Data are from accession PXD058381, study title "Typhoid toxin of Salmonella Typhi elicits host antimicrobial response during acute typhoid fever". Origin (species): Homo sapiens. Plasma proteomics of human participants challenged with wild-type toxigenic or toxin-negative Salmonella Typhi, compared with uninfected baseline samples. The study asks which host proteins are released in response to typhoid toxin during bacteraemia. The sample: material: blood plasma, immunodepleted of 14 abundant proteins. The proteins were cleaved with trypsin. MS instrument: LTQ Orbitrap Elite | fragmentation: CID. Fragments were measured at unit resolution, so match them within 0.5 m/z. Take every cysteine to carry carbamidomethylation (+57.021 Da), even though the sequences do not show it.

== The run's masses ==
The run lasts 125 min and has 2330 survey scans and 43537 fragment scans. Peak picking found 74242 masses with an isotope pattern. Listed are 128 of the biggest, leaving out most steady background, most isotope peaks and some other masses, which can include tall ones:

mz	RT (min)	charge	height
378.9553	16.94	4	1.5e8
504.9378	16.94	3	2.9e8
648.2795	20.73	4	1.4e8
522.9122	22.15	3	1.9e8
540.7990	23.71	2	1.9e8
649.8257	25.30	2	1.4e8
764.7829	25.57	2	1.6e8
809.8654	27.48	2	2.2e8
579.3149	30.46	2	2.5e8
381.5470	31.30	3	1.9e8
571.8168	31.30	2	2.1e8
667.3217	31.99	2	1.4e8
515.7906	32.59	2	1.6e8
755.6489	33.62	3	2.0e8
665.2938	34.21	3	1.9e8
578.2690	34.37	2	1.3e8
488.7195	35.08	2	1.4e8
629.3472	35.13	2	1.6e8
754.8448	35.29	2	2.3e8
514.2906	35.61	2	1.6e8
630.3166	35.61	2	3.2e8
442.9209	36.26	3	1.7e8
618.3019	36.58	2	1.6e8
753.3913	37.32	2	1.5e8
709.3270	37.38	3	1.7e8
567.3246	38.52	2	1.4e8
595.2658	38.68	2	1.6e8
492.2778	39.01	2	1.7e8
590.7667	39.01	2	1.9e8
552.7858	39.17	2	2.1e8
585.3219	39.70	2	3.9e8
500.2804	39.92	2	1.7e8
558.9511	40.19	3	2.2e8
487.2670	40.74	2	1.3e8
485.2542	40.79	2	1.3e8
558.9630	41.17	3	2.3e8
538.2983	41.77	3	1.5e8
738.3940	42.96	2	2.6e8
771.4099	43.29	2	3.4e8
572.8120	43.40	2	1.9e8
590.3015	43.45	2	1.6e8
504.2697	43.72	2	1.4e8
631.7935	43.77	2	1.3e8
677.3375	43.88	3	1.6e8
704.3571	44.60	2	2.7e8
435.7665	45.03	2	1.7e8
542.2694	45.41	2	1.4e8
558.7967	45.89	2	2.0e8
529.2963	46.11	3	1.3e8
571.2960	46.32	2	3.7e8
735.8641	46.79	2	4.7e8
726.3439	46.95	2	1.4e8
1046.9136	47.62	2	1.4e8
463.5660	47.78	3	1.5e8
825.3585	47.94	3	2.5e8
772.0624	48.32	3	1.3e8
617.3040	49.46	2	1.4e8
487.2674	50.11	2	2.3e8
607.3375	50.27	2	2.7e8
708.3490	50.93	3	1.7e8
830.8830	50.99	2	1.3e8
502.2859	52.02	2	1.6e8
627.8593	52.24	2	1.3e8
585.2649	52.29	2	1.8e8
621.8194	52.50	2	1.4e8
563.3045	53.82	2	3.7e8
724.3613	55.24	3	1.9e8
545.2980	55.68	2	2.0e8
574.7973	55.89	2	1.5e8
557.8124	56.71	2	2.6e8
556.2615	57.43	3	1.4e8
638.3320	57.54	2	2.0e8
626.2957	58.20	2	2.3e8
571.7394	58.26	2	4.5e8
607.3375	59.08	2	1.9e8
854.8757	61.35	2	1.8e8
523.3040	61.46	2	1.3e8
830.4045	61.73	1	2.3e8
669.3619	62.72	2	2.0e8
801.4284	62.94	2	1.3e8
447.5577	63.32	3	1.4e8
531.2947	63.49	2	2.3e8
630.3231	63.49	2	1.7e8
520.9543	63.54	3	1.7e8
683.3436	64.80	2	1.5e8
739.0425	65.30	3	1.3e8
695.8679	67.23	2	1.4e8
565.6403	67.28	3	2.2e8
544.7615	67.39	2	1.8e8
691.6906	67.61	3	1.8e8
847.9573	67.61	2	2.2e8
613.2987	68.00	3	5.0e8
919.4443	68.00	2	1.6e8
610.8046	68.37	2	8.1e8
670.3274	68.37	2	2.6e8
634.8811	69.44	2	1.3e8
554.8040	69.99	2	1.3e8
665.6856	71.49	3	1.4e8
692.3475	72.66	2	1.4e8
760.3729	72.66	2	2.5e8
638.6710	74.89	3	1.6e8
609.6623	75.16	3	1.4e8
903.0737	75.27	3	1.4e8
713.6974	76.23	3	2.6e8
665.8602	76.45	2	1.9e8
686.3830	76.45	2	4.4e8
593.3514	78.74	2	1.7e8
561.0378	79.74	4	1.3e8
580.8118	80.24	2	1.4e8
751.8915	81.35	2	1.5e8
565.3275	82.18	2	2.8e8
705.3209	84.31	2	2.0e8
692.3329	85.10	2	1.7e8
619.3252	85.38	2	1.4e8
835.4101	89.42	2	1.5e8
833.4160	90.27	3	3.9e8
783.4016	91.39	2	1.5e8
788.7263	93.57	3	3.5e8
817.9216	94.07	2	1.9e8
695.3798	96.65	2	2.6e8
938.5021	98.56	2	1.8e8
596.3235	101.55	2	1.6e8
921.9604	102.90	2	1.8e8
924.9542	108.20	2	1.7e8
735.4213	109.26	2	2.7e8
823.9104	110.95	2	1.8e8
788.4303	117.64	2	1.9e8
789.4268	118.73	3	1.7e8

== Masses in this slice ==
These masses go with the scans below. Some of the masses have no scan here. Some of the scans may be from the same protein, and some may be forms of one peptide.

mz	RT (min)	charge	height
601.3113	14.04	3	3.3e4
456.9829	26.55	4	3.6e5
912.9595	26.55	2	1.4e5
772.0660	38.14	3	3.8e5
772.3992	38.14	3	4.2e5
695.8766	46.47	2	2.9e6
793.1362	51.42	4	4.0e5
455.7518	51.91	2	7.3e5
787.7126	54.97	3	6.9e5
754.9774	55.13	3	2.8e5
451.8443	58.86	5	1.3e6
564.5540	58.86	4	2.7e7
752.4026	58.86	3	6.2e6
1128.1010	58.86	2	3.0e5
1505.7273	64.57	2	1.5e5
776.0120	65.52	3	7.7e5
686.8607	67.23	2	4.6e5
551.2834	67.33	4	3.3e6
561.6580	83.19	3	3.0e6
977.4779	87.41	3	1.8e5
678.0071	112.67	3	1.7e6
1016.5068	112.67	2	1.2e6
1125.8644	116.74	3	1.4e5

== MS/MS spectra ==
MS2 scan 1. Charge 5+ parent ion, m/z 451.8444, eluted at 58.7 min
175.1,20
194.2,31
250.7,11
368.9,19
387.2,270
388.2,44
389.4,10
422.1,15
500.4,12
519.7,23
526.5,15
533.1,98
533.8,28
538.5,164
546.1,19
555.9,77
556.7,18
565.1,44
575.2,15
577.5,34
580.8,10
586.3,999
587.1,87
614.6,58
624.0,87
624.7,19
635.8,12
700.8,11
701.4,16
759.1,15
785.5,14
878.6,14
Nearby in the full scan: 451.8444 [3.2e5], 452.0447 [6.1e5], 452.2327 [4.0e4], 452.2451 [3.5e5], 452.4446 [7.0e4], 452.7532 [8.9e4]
Candidate peptides:
  LKKPVAFSDYIHPVCLPDR, 90%
From: Prothrombin (F2, P00734)
Ion assignments: y3++ 194.2, y3+ 387.2, y3+ isotope 388.2, b14+++ 533.1, a5+ 538.5, b15+++ 586.3

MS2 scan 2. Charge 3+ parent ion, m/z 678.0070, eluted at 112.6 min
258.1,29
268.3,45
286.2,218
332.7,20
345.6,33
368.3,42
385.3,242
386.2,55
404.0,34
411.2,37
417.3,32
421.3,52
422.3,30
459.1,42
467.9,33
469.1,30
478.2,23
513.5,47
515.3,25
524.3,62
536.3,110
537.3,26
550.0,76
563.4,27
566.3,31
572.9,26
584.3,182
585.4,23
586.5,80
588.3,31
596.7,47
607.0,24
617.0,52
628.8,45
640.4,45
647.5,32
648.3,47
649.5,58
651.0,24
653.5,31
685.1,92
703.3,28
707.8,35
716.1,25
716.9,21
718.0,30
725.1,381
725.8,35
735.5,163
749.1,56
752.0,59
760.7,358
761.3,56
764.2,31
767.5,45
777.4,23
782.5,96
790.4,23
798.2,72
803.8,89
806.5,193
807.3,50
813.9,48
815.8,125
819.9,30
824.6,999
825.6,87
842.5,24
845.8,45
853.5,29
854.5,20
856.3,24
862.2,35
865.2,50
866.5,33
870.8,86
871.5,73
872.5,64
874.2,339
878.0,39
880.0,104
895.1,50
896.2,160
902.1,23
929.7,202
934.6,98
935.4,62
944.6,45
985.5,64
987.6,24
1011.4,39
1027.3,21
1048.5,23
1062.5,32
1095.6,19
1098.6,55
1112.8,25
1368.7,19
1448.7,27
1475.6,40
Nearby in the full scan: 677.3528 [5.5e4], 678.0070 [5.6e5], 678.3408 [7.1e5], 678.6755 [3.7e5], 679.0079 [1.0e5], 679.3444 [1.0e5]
Candidate peptides:
  [+27.9949]-GSLVQASEANLQAAQDFVR, 85%
From: Inter-alpha-trypsin inhibitor heavy chain H1 (ITIH1, P19827)
Ion assignments: a3+ 258.1, b3+ 286.2, b4+ 385.3, b4+ isotope 386.2, y3+ 421.3, y9++ 524.3, y4+ 536.3, y4+ isotope 537.3, b6-H2O+ 566.3, b6+ 584.3, b6+ isotope 585.4, y11++ 617.0, b14++ 685.1, y13++ 725.1, y6+ 735.5, y14++ 760.7, b8-H2O+ 782.5, y7+ 806.5, y7+ isotope 807.3, y15++ 824.6, b9-H2O+ 853.5, b17-H2O++ 870.8, b9+ 871.5, y16++ 874.2, b17++ 880.0, b18++ 929.7, y8+ 934.6, y8+ isotope 935.4, b10+ 985.5, b11+ 1098.6, b14+ 1368.7, y13+ 1448.7

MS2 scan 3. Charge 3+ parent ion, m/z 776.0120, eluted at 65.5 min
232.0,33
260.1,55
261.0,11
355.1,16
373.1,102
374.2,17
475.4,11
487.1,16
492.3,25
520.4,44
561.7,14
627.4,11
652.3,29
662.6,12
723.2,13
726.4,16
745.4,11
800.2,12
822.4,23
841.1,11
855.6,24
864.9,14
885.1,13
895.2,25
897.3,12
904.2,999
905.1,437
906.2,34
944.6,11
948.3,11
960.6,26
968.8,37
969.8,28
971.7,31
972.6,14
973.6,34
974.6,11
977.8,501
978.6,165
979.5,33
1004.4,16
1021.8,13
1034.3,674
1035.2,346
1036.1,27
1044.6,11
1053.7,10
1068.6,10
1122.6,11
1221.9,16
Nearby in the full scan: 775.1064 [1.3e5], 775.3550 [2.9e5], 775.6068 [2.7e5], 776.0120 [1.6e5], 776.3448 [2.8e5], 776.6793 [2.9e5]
Candidate peptides:
  CVLFPYGGCQGN[+0.9840]GNKFYSEK, 70%
  CVLFPYGGCQGNGN[+0.9840]KFYSEK, 15%
  CVLFPYGGCQ[+0.9840]GNGNKFYSEK, 5%
These differ only in where the modification sits.
From: Protein AMBP (AMBP, P02760)
Ion assignments for the first candidate: a2+ 232.0, b2+ 260.1, b3+ 373.1, b3+ isotope 374.2, a4+ 492.3, b4+ 520.4, y17+++ 652.3, y15++ 855.6, y16-H2O++ 895.2, y16++ 904.2, b17-H2O++ 973.6, y17++ 977.8, y18++ 1034.3

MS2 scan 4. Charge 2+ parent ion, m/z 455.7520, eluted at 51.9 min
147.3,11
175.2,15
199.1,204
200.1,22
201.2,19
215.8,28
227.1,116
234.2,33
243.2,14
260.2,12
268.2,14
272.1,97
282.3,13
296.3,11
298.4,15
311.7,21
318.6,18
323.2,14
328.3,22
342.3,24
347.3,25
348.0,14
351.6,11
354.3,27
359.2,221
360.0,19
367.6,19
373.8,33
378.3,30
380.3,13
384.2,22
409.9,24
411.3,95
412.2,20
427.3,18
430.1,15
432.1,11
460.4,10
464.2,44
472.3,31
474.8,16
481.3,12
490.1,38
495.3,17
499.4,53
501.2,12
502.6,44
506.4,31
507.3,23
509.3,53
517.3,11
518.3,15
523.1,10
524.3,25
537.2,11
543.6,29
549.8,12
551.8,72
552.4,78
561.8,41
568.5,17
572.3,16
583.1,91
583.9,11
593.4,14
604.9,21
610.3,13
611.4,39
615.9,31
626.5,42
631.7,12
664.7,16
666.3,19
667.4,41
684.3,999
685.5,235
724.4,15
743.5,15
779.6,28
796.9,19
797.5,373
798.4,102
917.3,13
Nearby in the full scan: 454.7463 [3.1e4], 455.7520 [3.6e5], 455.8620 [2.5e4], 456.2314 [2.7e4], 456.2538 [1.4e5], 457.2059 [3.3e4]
Candidate peptides:
  LLTSSAYR, 90%
From: ARF GTPase-activating protein GIT2 (GIT2, Q14161)
Ion assignments: a2+ 199.1, b2+ 227.1, b3+ 328.3, y5+ 583.1, y6-NH3+ 667.4, y6+ 684.3, y6+ isotope 685.5, y7-H2O+ 779.6, y7+ 797.5, y7+ isotope 798.4

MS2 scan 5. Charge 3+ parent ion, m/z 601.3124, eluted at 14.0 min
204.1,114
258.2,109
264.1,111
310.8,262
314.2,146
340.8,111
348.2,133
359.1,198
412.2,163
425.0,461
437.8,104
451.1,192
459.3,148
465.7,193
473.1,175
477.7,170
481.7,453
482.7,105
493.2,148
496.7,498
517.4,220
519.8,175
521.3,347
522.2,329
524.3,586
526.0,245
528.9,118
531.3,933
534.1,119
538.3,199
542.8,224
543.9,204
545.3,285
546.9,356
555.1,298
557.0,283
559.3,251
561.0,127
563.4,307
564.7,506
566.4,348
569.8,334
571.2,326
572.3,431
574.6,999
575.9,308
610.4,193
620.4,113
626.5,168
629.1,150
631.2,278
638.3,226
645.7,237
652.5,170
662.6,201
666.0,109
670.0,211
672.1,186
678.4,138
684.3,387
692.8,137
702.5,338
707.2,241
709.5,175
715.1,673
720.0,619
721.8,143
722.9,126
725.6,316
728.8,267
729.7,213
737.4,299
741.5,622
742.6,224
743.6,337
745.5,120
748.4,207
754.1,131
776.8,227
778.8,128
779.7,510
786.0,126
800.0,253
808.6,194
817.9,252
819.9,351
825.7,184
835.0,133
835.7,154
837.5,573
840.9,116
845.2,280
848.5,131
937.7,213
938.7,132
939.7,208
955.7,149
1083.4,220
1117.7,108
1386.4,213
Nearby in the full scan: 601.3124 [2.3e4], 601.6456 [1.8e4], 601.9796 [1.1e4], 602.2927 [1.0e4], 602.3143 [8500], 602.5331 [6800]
Candidate peptides:
  KDGT[-18.0106]HVVENVDATHIGK, 60%
  KDGTHVVE[-18.0106]NVDATHIGK, 15%
  KD[-18.0106]GTHVVENVDATHIGK, 10%
These differ only in where the modification sits.
From: Coagulation factor XIII A chain (F13A1, P00488)
Ion assignments for the first candidate: y2+ 204.1, b6++ 310.8, b8++ 425.0, y9++ 477.7, b9++ 481.7, b5+ 521.3, b10++ 531.3, y5-NH3+ 538.3, b6+ 620.4, y6+ 626.5, b13-H2O++ 666.0, y7+ 741.5, y7+ isotope 742.6, b14++ 743.6, y15++ 779.7, b15++ 800.0, y16++ 837.5, b8+ 848.5, y10+ 1083.4

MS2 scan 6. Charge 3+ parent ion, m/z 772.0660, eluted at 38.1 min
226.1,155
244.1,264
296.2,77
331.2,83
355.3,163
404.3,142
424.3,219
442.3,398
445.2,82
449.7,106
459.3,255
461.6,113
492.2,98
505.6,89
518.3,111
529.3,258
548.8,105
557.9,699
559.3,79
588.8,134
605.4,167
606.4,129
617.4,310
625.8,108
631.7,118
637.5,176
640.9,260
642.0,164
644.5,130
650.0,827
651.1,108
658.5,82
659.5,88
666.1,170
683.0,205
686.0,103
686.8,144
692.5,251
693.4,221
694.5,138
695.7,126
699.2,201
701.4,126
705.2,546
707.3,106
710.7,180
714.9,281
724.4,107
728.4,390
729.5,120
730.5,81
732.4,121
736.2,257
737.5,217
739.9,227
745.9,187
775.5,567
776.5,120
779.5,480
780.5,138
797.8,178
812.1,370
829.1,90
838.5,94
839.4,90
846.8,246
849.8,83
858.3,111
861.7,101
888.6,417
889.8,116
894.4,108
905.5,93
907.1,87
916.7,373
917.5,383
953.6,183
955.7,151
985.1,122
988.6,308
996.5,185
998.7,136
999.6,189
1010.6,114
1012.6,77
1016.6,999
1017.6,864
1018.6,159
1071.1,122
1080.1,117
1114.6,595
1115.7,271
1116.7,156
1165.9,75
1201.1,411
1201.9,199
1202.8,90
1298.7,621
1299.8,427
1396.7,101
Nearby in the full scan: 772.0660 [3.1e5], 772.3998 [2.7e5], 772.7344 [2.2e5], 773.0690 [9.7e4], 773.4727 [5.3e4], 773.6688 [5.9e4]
Candidate peptides:
  RTFVLSALQPSPTHSSSNTQR, 99%
From: Inter-alpha-trypsin inhibitor heavy chain H1 (ITIH1, P19827)
Ion assignments: y3+ 404.3, y4+ 518.3, y5+ 605.4, b5+ 617.4, y6+ 692.5, b7+ 775.5, b7+ isotope 776.5, y7+ 779.5, y7+ isotope 780.5, b15++ 812.1, y16++ 849.8, b8+ 888.6, b8+ isotope 889.8, y18++ 955.7, a9+ 988.6, b9-H2O+ 998.7, y9-H2O+ or b9-NH3+ 999.6, b9+ 1016.6, y10+ 1114.6, y10+ isotope 1115.7, y12+ 1298.7, y12+ isotope 1299.8

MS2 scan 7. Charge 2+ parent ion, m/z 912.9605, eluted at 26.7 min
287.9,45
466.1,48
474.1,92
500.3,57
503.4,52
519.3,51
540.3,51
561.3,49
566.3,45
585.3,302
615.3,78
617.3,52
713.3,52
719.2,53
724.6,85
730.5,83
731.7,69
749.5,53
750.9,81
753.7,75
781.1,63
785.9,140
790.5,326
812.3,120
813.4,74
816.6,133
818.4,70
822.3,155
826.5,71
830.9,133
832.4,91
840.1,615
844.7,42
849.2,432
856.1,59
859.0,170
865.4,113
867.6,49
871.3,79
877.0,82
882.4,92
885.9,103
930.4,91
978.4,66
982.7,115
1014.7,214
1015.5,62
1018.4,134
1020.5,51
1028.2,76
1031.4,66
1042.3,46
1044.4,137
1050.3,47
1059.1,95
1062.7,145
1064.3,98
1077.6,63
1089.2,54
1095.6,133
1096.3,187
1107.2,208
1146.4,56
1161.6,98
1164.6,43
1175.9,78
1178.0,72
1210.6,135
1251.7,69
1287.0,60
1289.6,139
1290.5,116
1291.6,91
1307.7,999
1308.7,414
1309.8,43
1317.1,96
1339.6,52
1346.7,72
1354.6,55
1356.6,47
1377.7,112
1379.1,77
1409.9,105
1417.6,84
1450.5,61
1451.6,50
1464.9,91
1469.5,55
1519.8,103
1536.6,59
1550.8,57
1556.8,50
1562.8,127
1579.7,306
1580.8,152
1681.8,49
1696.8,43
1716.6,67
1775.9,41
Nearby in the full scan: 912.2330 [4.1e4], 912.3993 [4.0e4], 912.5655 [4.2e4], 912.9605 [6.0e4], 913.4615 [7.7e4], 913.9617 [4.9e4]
Candidate peptides:
  KCTKPDLSNGYISDVK, 99%
From: Coagulation factor XIII B chain (F13B, P05160)
Ion assignments: b4-H2O+ 500.3, y5+ 561.3, b5+ 615.3, b6-NH3+ 713.3, b6+ 730.5, b14++ 790.5, b7-NH3+ 826.5, b15++ or y15-H2O++ 840.1, y15++ 849.2, b8+ 930.4, b9+ 1044.4, y10-H2O+ 1077.6, y10+ 1095.6, y11+ 1210.6, y12-H2O+ 1289.6, y12-H2O+ isotope 1290.5, y12+ 1307.7, y12+ isotope 1308.7, b12+ 1377.7, y13-H2O+ 1417.6, y14-NH3+ 1519.8, b14+ 1579.7, b14+ isotope 1580.8, y15+ 1696.8

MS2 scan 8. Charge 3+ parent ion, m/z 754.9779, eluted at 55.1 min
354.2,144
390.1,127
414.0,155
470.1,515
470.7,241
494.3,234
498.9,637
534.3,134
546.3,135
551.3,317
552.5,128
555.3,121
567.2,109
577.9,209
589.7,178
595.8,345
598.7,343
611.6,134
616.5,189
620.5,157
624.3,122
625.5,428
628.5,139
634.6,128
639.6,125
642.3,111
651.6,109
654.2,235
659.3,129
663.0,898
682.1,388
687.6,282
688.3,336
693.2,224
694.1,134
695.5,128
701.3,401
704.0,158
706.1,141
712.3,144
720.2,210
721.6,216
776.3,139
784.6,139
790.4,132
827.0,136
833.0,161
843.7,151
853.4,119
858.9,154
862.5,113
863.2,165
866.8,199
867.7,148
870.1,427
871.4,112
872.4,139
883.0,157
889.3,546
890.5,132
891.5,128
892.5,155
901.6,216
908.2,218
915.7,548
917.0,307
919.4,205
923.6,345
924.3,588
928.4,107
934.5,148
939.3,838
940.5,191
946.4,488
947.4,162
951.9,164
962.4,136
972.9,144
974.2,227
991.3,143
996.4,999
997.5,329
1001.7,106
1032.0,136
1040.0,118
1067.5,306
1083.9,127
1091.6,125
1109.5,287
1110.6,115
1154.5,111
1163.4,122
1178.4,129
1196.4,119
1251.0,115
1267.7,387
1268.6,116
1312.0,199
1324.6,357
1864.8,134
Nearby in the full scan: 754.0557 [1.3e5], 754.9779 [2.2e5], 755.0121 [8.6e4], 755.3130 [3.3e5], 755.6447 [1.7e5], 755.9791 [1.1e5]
Candidate peptides:
  [+27.9949]-KEDSCQLGYSAGPCMGMTSR, 65%
  KEDS[+27.9949]CQLGYSAGPCMGMTSR, 15%
  K[+27.9949]EDSCQLGYSAGPCMGMTSR, 10%
These differ only in where the modification sits.
From: Protein AMBP (AMBP, P02760)
Ion assignments for the first candidate: y8++ or b4-H2O+ 470.1, y4+ 494.3, y9++ 498.9, y10++ or y5-NH3+ 534.3, y5+ 551.3, b9++ 555.3, y11++ 577.9, b10++ 598.7, b11-H2O++ 625.5, b11++ 634.6, y12++ 659.3, b12++ 663.0, y13++ 688.3, b6+ 776.3, b7+ 889.3, b8-H2O+ 928.4, y8+ 939.3, y8+ isotope 940.5, b8+ 946.4, b8+ isotope 947.4, y9+ 996.4, y9+ isotope 997.5, b18++ 1001.7, y10+ 1067.5, b9-H2O+ 1091.6, b9+ 1109.5, b9+ isotope 1110.6, y11+ 1154.5, b12+ 1324.6

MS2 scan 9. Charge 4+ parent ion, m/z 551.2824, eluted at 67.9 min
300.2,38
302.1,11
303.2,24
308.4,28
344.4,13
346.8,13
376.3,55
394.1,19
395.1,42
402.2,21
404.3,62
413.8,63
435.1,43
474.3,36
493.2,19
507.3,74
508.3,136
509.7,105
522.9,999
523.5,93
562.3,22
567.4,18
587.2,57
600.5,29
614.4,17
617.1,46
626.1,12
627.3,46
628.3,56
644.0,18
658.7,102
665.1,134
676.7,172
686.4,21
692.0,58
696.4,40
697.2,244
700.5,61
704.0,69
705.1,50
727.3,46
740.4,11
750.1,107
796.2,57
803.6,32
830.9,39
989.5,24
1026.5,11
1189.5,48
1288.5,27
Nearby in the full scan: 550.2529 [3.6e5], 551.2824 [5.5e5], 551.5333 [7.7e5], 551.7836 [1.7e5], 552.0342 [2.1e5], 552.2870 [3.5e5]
Candidate peptides:
  NEDSGPSGSVDLPLTSTLTALK, 60%
From: Uromodulin-like 1 (UMODL1, Q5DID0), if the peptide is right
Ion assignments: y9++ 474.3, b11++ 523.5, y13++ 686.4, b8-NH3+ 727.3

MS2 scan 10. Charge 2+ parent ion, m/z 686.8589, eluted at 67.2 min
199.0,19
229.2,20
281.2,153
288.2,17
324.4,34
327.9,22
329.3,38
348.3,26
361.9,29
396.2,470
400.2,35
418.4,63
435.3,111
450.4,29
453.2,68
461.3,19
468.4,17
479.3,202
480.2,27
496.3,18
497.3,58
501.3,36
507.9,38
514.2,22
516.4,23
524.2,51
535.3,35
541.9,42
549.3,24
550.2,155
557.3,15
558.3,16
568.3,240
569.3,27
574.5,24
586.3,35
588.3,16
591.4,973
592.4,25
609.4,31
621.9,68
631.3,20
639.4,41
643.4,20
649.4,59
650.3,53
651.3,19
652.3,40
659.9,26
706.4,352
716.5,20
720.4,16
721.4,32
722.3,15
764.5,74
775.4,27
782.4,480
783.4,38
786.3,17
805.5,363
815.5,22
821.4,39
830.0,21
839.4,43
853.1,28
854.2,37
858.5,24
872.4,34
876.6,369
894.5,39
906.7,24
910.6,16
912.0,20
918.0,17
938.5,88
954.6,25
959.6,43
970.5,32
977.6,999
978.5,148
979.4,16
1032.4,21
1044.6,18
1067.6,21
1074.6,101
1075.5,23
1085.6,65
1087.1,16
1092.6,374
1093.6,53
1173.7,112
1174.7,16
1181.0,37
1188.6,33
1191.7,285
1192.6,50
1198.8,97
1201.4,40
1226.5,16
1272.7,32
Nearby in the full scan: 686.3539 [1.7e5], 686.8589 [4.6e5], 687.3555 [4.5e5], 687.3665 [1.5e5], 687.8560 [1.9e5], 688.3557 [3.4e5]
Candidate peptides: unknown

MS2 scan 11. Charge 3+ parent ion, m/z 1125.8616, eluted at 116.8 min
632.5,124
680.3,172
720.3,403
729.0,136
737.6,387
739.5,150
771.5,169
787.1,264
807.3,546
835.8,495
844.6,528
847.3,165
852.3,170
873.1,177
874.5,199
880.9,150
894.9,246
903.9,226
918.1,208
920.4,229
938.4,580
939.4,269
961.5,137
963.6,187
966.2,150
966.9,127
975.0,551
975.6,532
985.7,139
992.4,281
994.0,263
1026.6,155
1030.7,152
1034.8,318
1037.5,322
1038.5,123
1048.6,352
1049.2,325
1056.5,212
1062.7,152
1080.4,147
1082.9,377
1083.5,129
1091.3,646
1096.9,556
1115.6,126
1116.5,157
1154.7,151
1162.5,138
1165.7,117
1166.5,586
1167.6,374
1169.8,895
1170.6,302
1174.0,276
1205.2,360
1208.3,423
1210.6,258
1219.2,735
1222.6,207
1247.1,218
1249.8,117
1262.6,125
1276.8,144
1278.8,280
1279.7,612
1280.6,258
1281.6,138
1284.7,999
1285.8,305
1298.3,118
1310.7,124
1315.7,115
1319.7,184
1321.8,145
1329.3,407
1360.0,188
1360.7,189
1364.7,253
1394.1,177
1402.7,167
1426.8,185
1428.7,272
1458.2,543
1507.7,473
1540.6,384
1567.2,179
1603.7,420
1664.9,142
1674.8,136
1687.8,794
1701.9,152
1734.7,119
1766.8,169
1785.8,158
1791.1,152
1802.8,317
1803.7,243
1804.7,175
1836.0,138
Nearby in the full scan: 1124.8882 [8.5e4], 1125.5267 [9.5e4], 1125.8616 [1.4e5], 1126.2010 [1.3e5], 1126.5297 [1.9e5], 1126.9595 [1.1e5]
Candidate peptides:
  GRFPLYNLGFGHNVDFNFLEVMSMENNGR picked at isotope +1, 90%
From: Inter-alpha-trypsin inhibitor heavy chain H1 (ITIH1, P19827)
Ion assignments: b12++ 680.3, y6+ 720.3, b13++ or y19+++ 737.6, b14++ 787.1, y7+ 807.3, y14++ or b15++ 844.6, b16++ 918.1, y8-H2O+ 920.4, y8+ 938.4, y8+ isotope 939.4, b8+ 961.5, b17-H2O++ 966.2, b17++ 975.0, y9+ 1037.5, y9+ isotope 1038.5, b18++ 1048.6, b10+ 1165.7, y10+ 1166.5, y10+ isotope 1167.6, b20++ 1169.8, b21++ 1219.2, b11+ 1222.6, y11+ 1279.7, y11+ isotope 1280.6, b22++ 1284.7, y24++ 1402.7, y12+ 1426.8, b25++ 1458.2, y26++ 1507.7, y13+ 1540.6, y14+ or b15+ 1687.8, y15-NH3+ 1785.8, y15+ 1802.8, y15+ isotope 1803.7

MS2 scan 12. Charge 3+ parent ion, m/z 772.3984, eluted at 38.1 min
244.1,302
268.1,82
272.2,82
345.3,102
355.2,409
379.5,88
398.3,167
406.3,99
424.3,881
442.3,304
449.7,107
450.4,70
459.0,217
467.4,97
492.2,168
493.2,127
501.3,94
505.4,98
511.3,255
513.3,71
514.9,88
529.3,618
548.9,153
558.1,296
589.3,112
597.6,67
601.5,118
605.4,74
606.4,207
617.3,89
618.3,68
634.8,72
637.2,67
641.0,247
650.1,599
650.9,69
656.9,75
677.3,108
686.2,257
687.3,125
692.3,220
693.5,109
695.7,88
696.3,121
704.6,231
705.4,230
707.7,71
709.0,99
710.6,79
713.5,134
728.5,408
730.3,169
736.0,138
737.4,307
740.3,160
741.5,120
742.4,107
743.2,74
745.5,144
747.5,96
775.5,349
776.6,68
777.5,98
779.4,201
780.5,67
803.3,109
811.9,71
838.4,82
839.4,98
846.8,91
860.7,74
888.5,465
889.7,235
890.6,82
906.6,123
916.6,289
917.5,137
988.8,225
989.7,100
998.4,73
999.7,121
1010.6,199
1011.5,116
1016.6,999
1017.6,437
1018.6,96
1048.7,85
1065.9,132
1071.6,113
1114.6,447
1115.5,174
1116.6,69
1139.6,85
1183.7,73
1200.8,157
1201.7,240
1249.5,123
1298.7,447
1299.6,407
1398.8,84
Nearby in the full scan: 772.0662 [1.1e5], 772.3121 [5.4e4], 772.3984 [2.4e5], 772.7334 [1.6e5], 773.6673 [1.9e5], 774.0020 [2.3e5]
Candidate peptides:
  RTFVLSALQPSPTHSSSNTQR picked at isotope +1, 90%
From: Inter-alpha-trypsin inhibitor heavy chain H1 (ITIH1, P19827)
Ion assignments: y8++ 459.0, y10++ 558.1, y5+ 605.4, b5+ 617.3, y12++ 650.1, y6+ 692.3, b6+ 704.6, b7+ 775.5, b7+ isotope 776.6, y7+ 779.4, y7+ isotope 780.5, b15++ 811.9, a8+ 860.7, b8+ 888.5, b8+ isotope 889.7, y8+ 916.6, y8+ isotope 917.5, b9+ 1016.6, y10+ 1114.6, y10+ isotope 1115.5, b11+ 1200.8, y11+ 1201.7, y12+ 1298.7, y12+ isotope 1299.6, b13+ 1398.8

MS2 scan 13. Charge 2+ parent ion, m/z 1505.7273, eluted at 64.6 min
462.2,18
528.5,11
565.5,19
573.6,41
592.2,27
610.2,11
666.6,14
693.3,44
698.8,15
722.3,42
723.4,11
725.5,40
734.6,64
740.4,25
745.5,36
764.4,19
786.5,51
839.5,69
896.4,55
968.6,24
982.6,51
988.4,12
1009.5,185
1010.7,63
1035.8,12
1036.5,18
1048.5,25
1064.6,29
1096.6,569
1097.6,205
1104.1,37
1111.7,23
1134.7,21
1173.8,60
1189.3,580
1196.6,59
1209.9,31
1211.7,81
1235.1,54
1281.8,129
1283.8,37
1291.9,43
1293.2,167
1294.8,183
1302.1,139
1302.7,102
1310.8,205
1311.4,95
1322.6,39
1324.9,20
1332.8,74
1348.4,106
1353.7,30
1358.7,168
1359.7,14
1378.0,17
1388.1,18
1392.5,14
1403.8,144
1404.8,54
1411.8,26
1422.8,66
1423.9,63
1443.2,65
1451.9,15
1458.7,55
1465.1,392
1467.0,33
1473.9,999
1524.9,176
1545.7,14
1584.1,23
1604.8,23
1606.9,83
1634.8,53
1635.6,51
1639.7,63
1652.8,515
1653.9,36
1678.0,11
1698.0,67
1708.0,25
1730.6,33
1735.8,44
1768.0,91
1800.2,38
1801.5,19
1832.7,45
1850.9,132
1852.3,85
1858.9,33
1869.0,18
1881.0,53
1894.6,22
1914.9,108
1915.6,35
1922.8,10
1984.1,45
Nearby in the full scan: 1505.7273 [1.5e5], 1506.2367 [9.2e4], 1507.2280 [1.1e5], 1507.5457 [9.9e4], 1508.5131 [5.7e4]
Candidate peptides:
  GM[+15.9949]ADQDGLKPTIDKPSEDSPPLEMLGPR, 90%
From: Inter-alpha-trypsin inhibitor heavy chain H1 (ITIH1, P19827)
Ion assignments: y9+ 1009.5, y9+ isotope 1010.7, y10+ 1096.6, y10+ isotope 1097.6, y20++ 1104.1, y22++ 1189.3, y11+ 1211.7, y24++ 1310.8, y12-H2O+ 1322.6, b13+ 1358.7, b13+ isotope 1359.7, y26++ 1403.8, a14+ 1458.7, y14+ 1524.9, y15-H2O+ 1634.8, y15+ 1652.8, y16+ 1768.0, y17+ 1881.0, b18+ 1914.9, b19-H2O+ 1984.1

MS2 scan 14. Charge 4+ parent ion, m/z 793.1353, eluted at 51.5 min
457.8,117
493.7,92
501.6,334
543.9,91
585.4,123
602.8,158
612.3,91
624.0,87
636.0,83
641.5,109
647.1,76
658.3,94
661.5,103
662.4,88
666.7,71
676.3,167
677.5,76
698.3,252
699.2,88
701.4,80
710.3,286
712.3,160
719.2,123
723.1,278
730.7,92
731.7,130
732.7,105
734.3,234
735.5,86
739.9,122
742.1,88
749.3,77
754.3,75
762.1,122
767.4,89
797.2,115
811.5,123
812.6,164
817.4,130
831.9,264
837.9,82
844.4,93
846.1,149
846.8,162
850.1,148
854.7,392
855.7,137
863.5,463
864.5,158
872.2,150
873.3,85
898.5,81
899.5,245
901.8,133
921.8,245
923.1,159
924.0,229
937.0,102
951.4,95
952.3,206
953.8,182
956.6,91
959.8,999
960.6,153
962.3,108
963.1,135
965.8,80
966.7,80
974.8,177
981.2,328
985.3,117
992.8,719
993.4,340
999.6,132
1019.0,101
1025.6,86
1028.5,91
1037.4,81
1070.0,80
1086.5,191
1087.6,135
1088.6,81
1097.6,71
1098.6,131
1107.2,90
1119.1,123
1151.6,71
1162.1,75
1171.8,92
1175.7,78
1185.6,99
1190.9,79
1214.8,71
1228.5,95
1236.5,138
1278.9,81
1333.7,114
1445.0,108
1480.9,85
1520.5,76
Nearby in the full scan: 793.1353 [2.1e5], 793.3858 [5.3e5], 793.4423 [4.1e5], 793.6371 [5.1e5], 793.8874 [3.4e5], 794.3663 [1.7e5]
Candidate peptides:
  GHVLFRPTVSQQQSCPTCSTSLLN[-17.0265]GHFK, 65%
From: Inter-alpha-trypsin inhibitor heavy chain H1 (ITIH1, P19827), if the peptide is right
Ion assignments: y5+ 585.4, y6+ 698.3, y6+ isotope 699.2, b6+ 710.3, b13++ 739.9, y7+ 811.5, b15-H2O++ 854.7, b15++ 863.5, y8+ 898.5, y25+++ or b26+++ 959.8, y26+++ 992.8, y9+ 999.6, y10+ 1086.5, y10+ isotope 1087.6, b22++ 1236.5

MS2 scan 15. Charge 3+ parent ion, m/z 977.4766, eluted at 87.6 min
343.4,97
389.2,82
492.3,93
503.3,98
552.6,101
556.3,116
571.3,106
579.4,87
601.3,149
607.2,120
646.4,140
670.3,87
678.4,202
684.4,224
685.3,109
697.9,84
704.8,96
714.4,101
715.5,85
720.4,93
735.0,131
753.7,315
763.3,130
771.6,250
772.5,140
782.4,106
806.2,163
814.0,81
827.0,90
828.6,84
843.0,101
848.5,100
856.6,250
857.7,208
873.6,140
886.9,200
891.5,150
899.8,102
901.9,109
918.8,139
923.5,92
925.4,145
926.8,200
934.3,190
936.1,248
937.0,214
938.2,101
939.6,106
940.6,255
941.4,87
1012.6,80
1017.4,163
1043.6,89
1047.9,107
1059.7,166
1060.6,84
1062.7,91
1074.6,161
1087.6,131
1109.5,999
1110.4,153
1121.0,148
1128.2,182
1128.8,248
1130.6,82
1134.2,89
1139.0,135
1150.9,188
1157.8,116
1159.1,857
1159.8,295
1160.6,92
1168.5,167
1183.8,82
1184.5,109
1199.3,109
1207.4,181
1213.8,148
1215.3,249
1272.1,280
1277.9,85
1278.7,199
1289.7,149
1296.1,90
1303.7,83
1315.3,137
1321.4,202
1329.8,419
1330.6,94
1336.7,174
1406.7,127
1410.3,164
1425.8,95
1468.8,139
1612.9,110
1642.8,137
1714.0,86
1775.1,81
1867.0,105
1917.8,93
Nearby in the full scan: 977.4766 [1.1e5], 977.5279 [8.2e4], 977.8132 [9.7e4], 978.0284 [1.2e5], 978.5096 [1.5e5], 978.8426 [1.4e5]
Candidate peptides:
  ICDLLVANNHFAHFFAPQNLTNMNK picked at isotope +1, 40%
  ICDLLVANNHFAHFFAPQN[+0.9840]LTNMNK, 35%
  ICDLLVANNHFAHFFAPQ[+0.9840]NLTNMNK, 5%
From: Inter-alpha-trypsin inhibitor heavy chain H1 (ITIH1, P19827), if the peptide is right
Ion assignments for the first candidate: b3+ 389.2, y5+ 607.2, b6+ 714.4, y6+ 720.4, b13++ 753.7, b14++ 827.0, b15-H2O++ 891.5, b16++ 936.1, y9+ 1059.7, y9+ isotope 1060.6, y10+ 1130.6

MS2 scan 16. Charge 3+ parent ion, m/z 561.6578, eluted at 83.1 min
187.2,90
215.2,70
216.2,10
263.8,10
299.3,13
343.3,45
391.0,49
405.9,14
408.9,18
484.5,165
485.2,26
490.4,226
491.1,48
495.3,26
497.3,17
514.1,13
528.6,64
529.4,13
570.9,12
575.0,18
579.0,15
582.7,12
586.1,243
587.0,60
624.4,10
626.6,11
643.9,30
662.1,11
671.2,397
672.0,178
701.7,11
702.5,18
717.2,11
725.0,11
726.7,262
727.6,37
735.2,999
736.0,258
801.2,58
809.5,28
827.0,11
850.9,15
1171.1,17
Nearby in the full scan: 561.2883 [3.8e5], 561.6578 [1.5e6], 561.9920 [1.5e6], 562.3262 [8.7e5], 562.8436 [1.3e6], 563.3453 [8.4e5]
Candidate peptides: no peptide assigned

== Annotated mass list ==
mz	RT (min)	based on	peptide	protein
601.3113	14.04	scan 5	KDGT[-18.0106]HVVENVDATHIGK (site uncertain)	F13A1
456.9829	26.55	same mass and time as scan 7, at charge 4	KCTKPDLSNGYISDVK	F13B
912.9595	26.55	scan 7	KCTKPDLSNGYISDVK	F13B
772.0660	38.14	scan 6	RTFVLSALQPSPTHSSSNTQR	ITIH1
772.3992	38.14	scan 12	RTFVLSALQPSPTHSSSNTQR picked at isotope +1	ITIH1
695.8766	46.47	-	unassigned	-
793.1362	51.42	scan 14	GHVLFRPTVSQQQSCPTCSTSLLN[-17.0265]GHFK (uncertain)	ITIH1, if the peptide is right
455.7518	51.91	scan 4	LLTSSAYR	GIT2
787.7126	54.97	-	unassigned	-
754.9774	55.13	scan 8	[+27.9949]-KEDSCQLGYSAGPCMGMTSR (site uncertain)	AMBP
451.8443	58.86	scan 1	LKKPVAFSDYIHPVCLPDR	F2
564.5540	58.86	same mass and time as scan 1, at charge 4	LKKPVAFSDYIHPVCLPDR	F2
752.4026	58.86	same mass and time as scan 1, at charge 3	LKKPVAFSDYIHPVCLPDR	F2
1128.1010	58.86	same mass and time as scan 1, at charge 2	LKKPVAFSDYIHPVCLPDR	F2
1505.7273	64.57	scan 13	GM[+15.9949]ADQDGLKPTIDKPSEDSPPLEMLGPR	ITIH1
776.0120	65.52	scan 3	CVLFPYGGCQGN[+0.9840]GNKFYSEK (site uncertain)	AMBP
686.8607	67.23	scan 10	unassigned	-
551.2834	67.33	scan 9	NEDSGPSGSVDLPLTSTLTALK (uncertain)	UMODL1, if the peptide is right
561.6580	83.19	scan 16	unassigned	-
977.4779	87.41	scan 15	ICDLLVANNHFAHFFAPQNLTNMNK picked at isotope +1 (only a guess)	ITIH1, if the peptide is right
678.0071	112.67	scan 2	[+27.9949]-GSLVQASEANLQAAQDFVR	ITIH1
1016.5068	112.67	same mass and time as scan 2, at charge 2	[+27.9949]-GSLVQASEANLQAAQDFVR	ITIH1
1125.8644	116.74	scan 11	GRFPLYNLGFGHNVDFNFLEVMSMENNGR picked at isotope +1	ITIH1

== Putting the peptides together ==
- Scans 2, 6, 11, 12 and 13: 4 peptides of Inter-alpha-trypsin inhibitor heavy chain H1 (ITIH1, P19827). These scans cover residues 342-360, 426-454 and 613-661 of its 911 residues. Scans 14 and 15 may belong here too.
- Scans 3 and 8: 2 peptides of Protein AMBP (AMBP, P02760). These scans cover residues 227-246 and 312-331 of its 352 residues.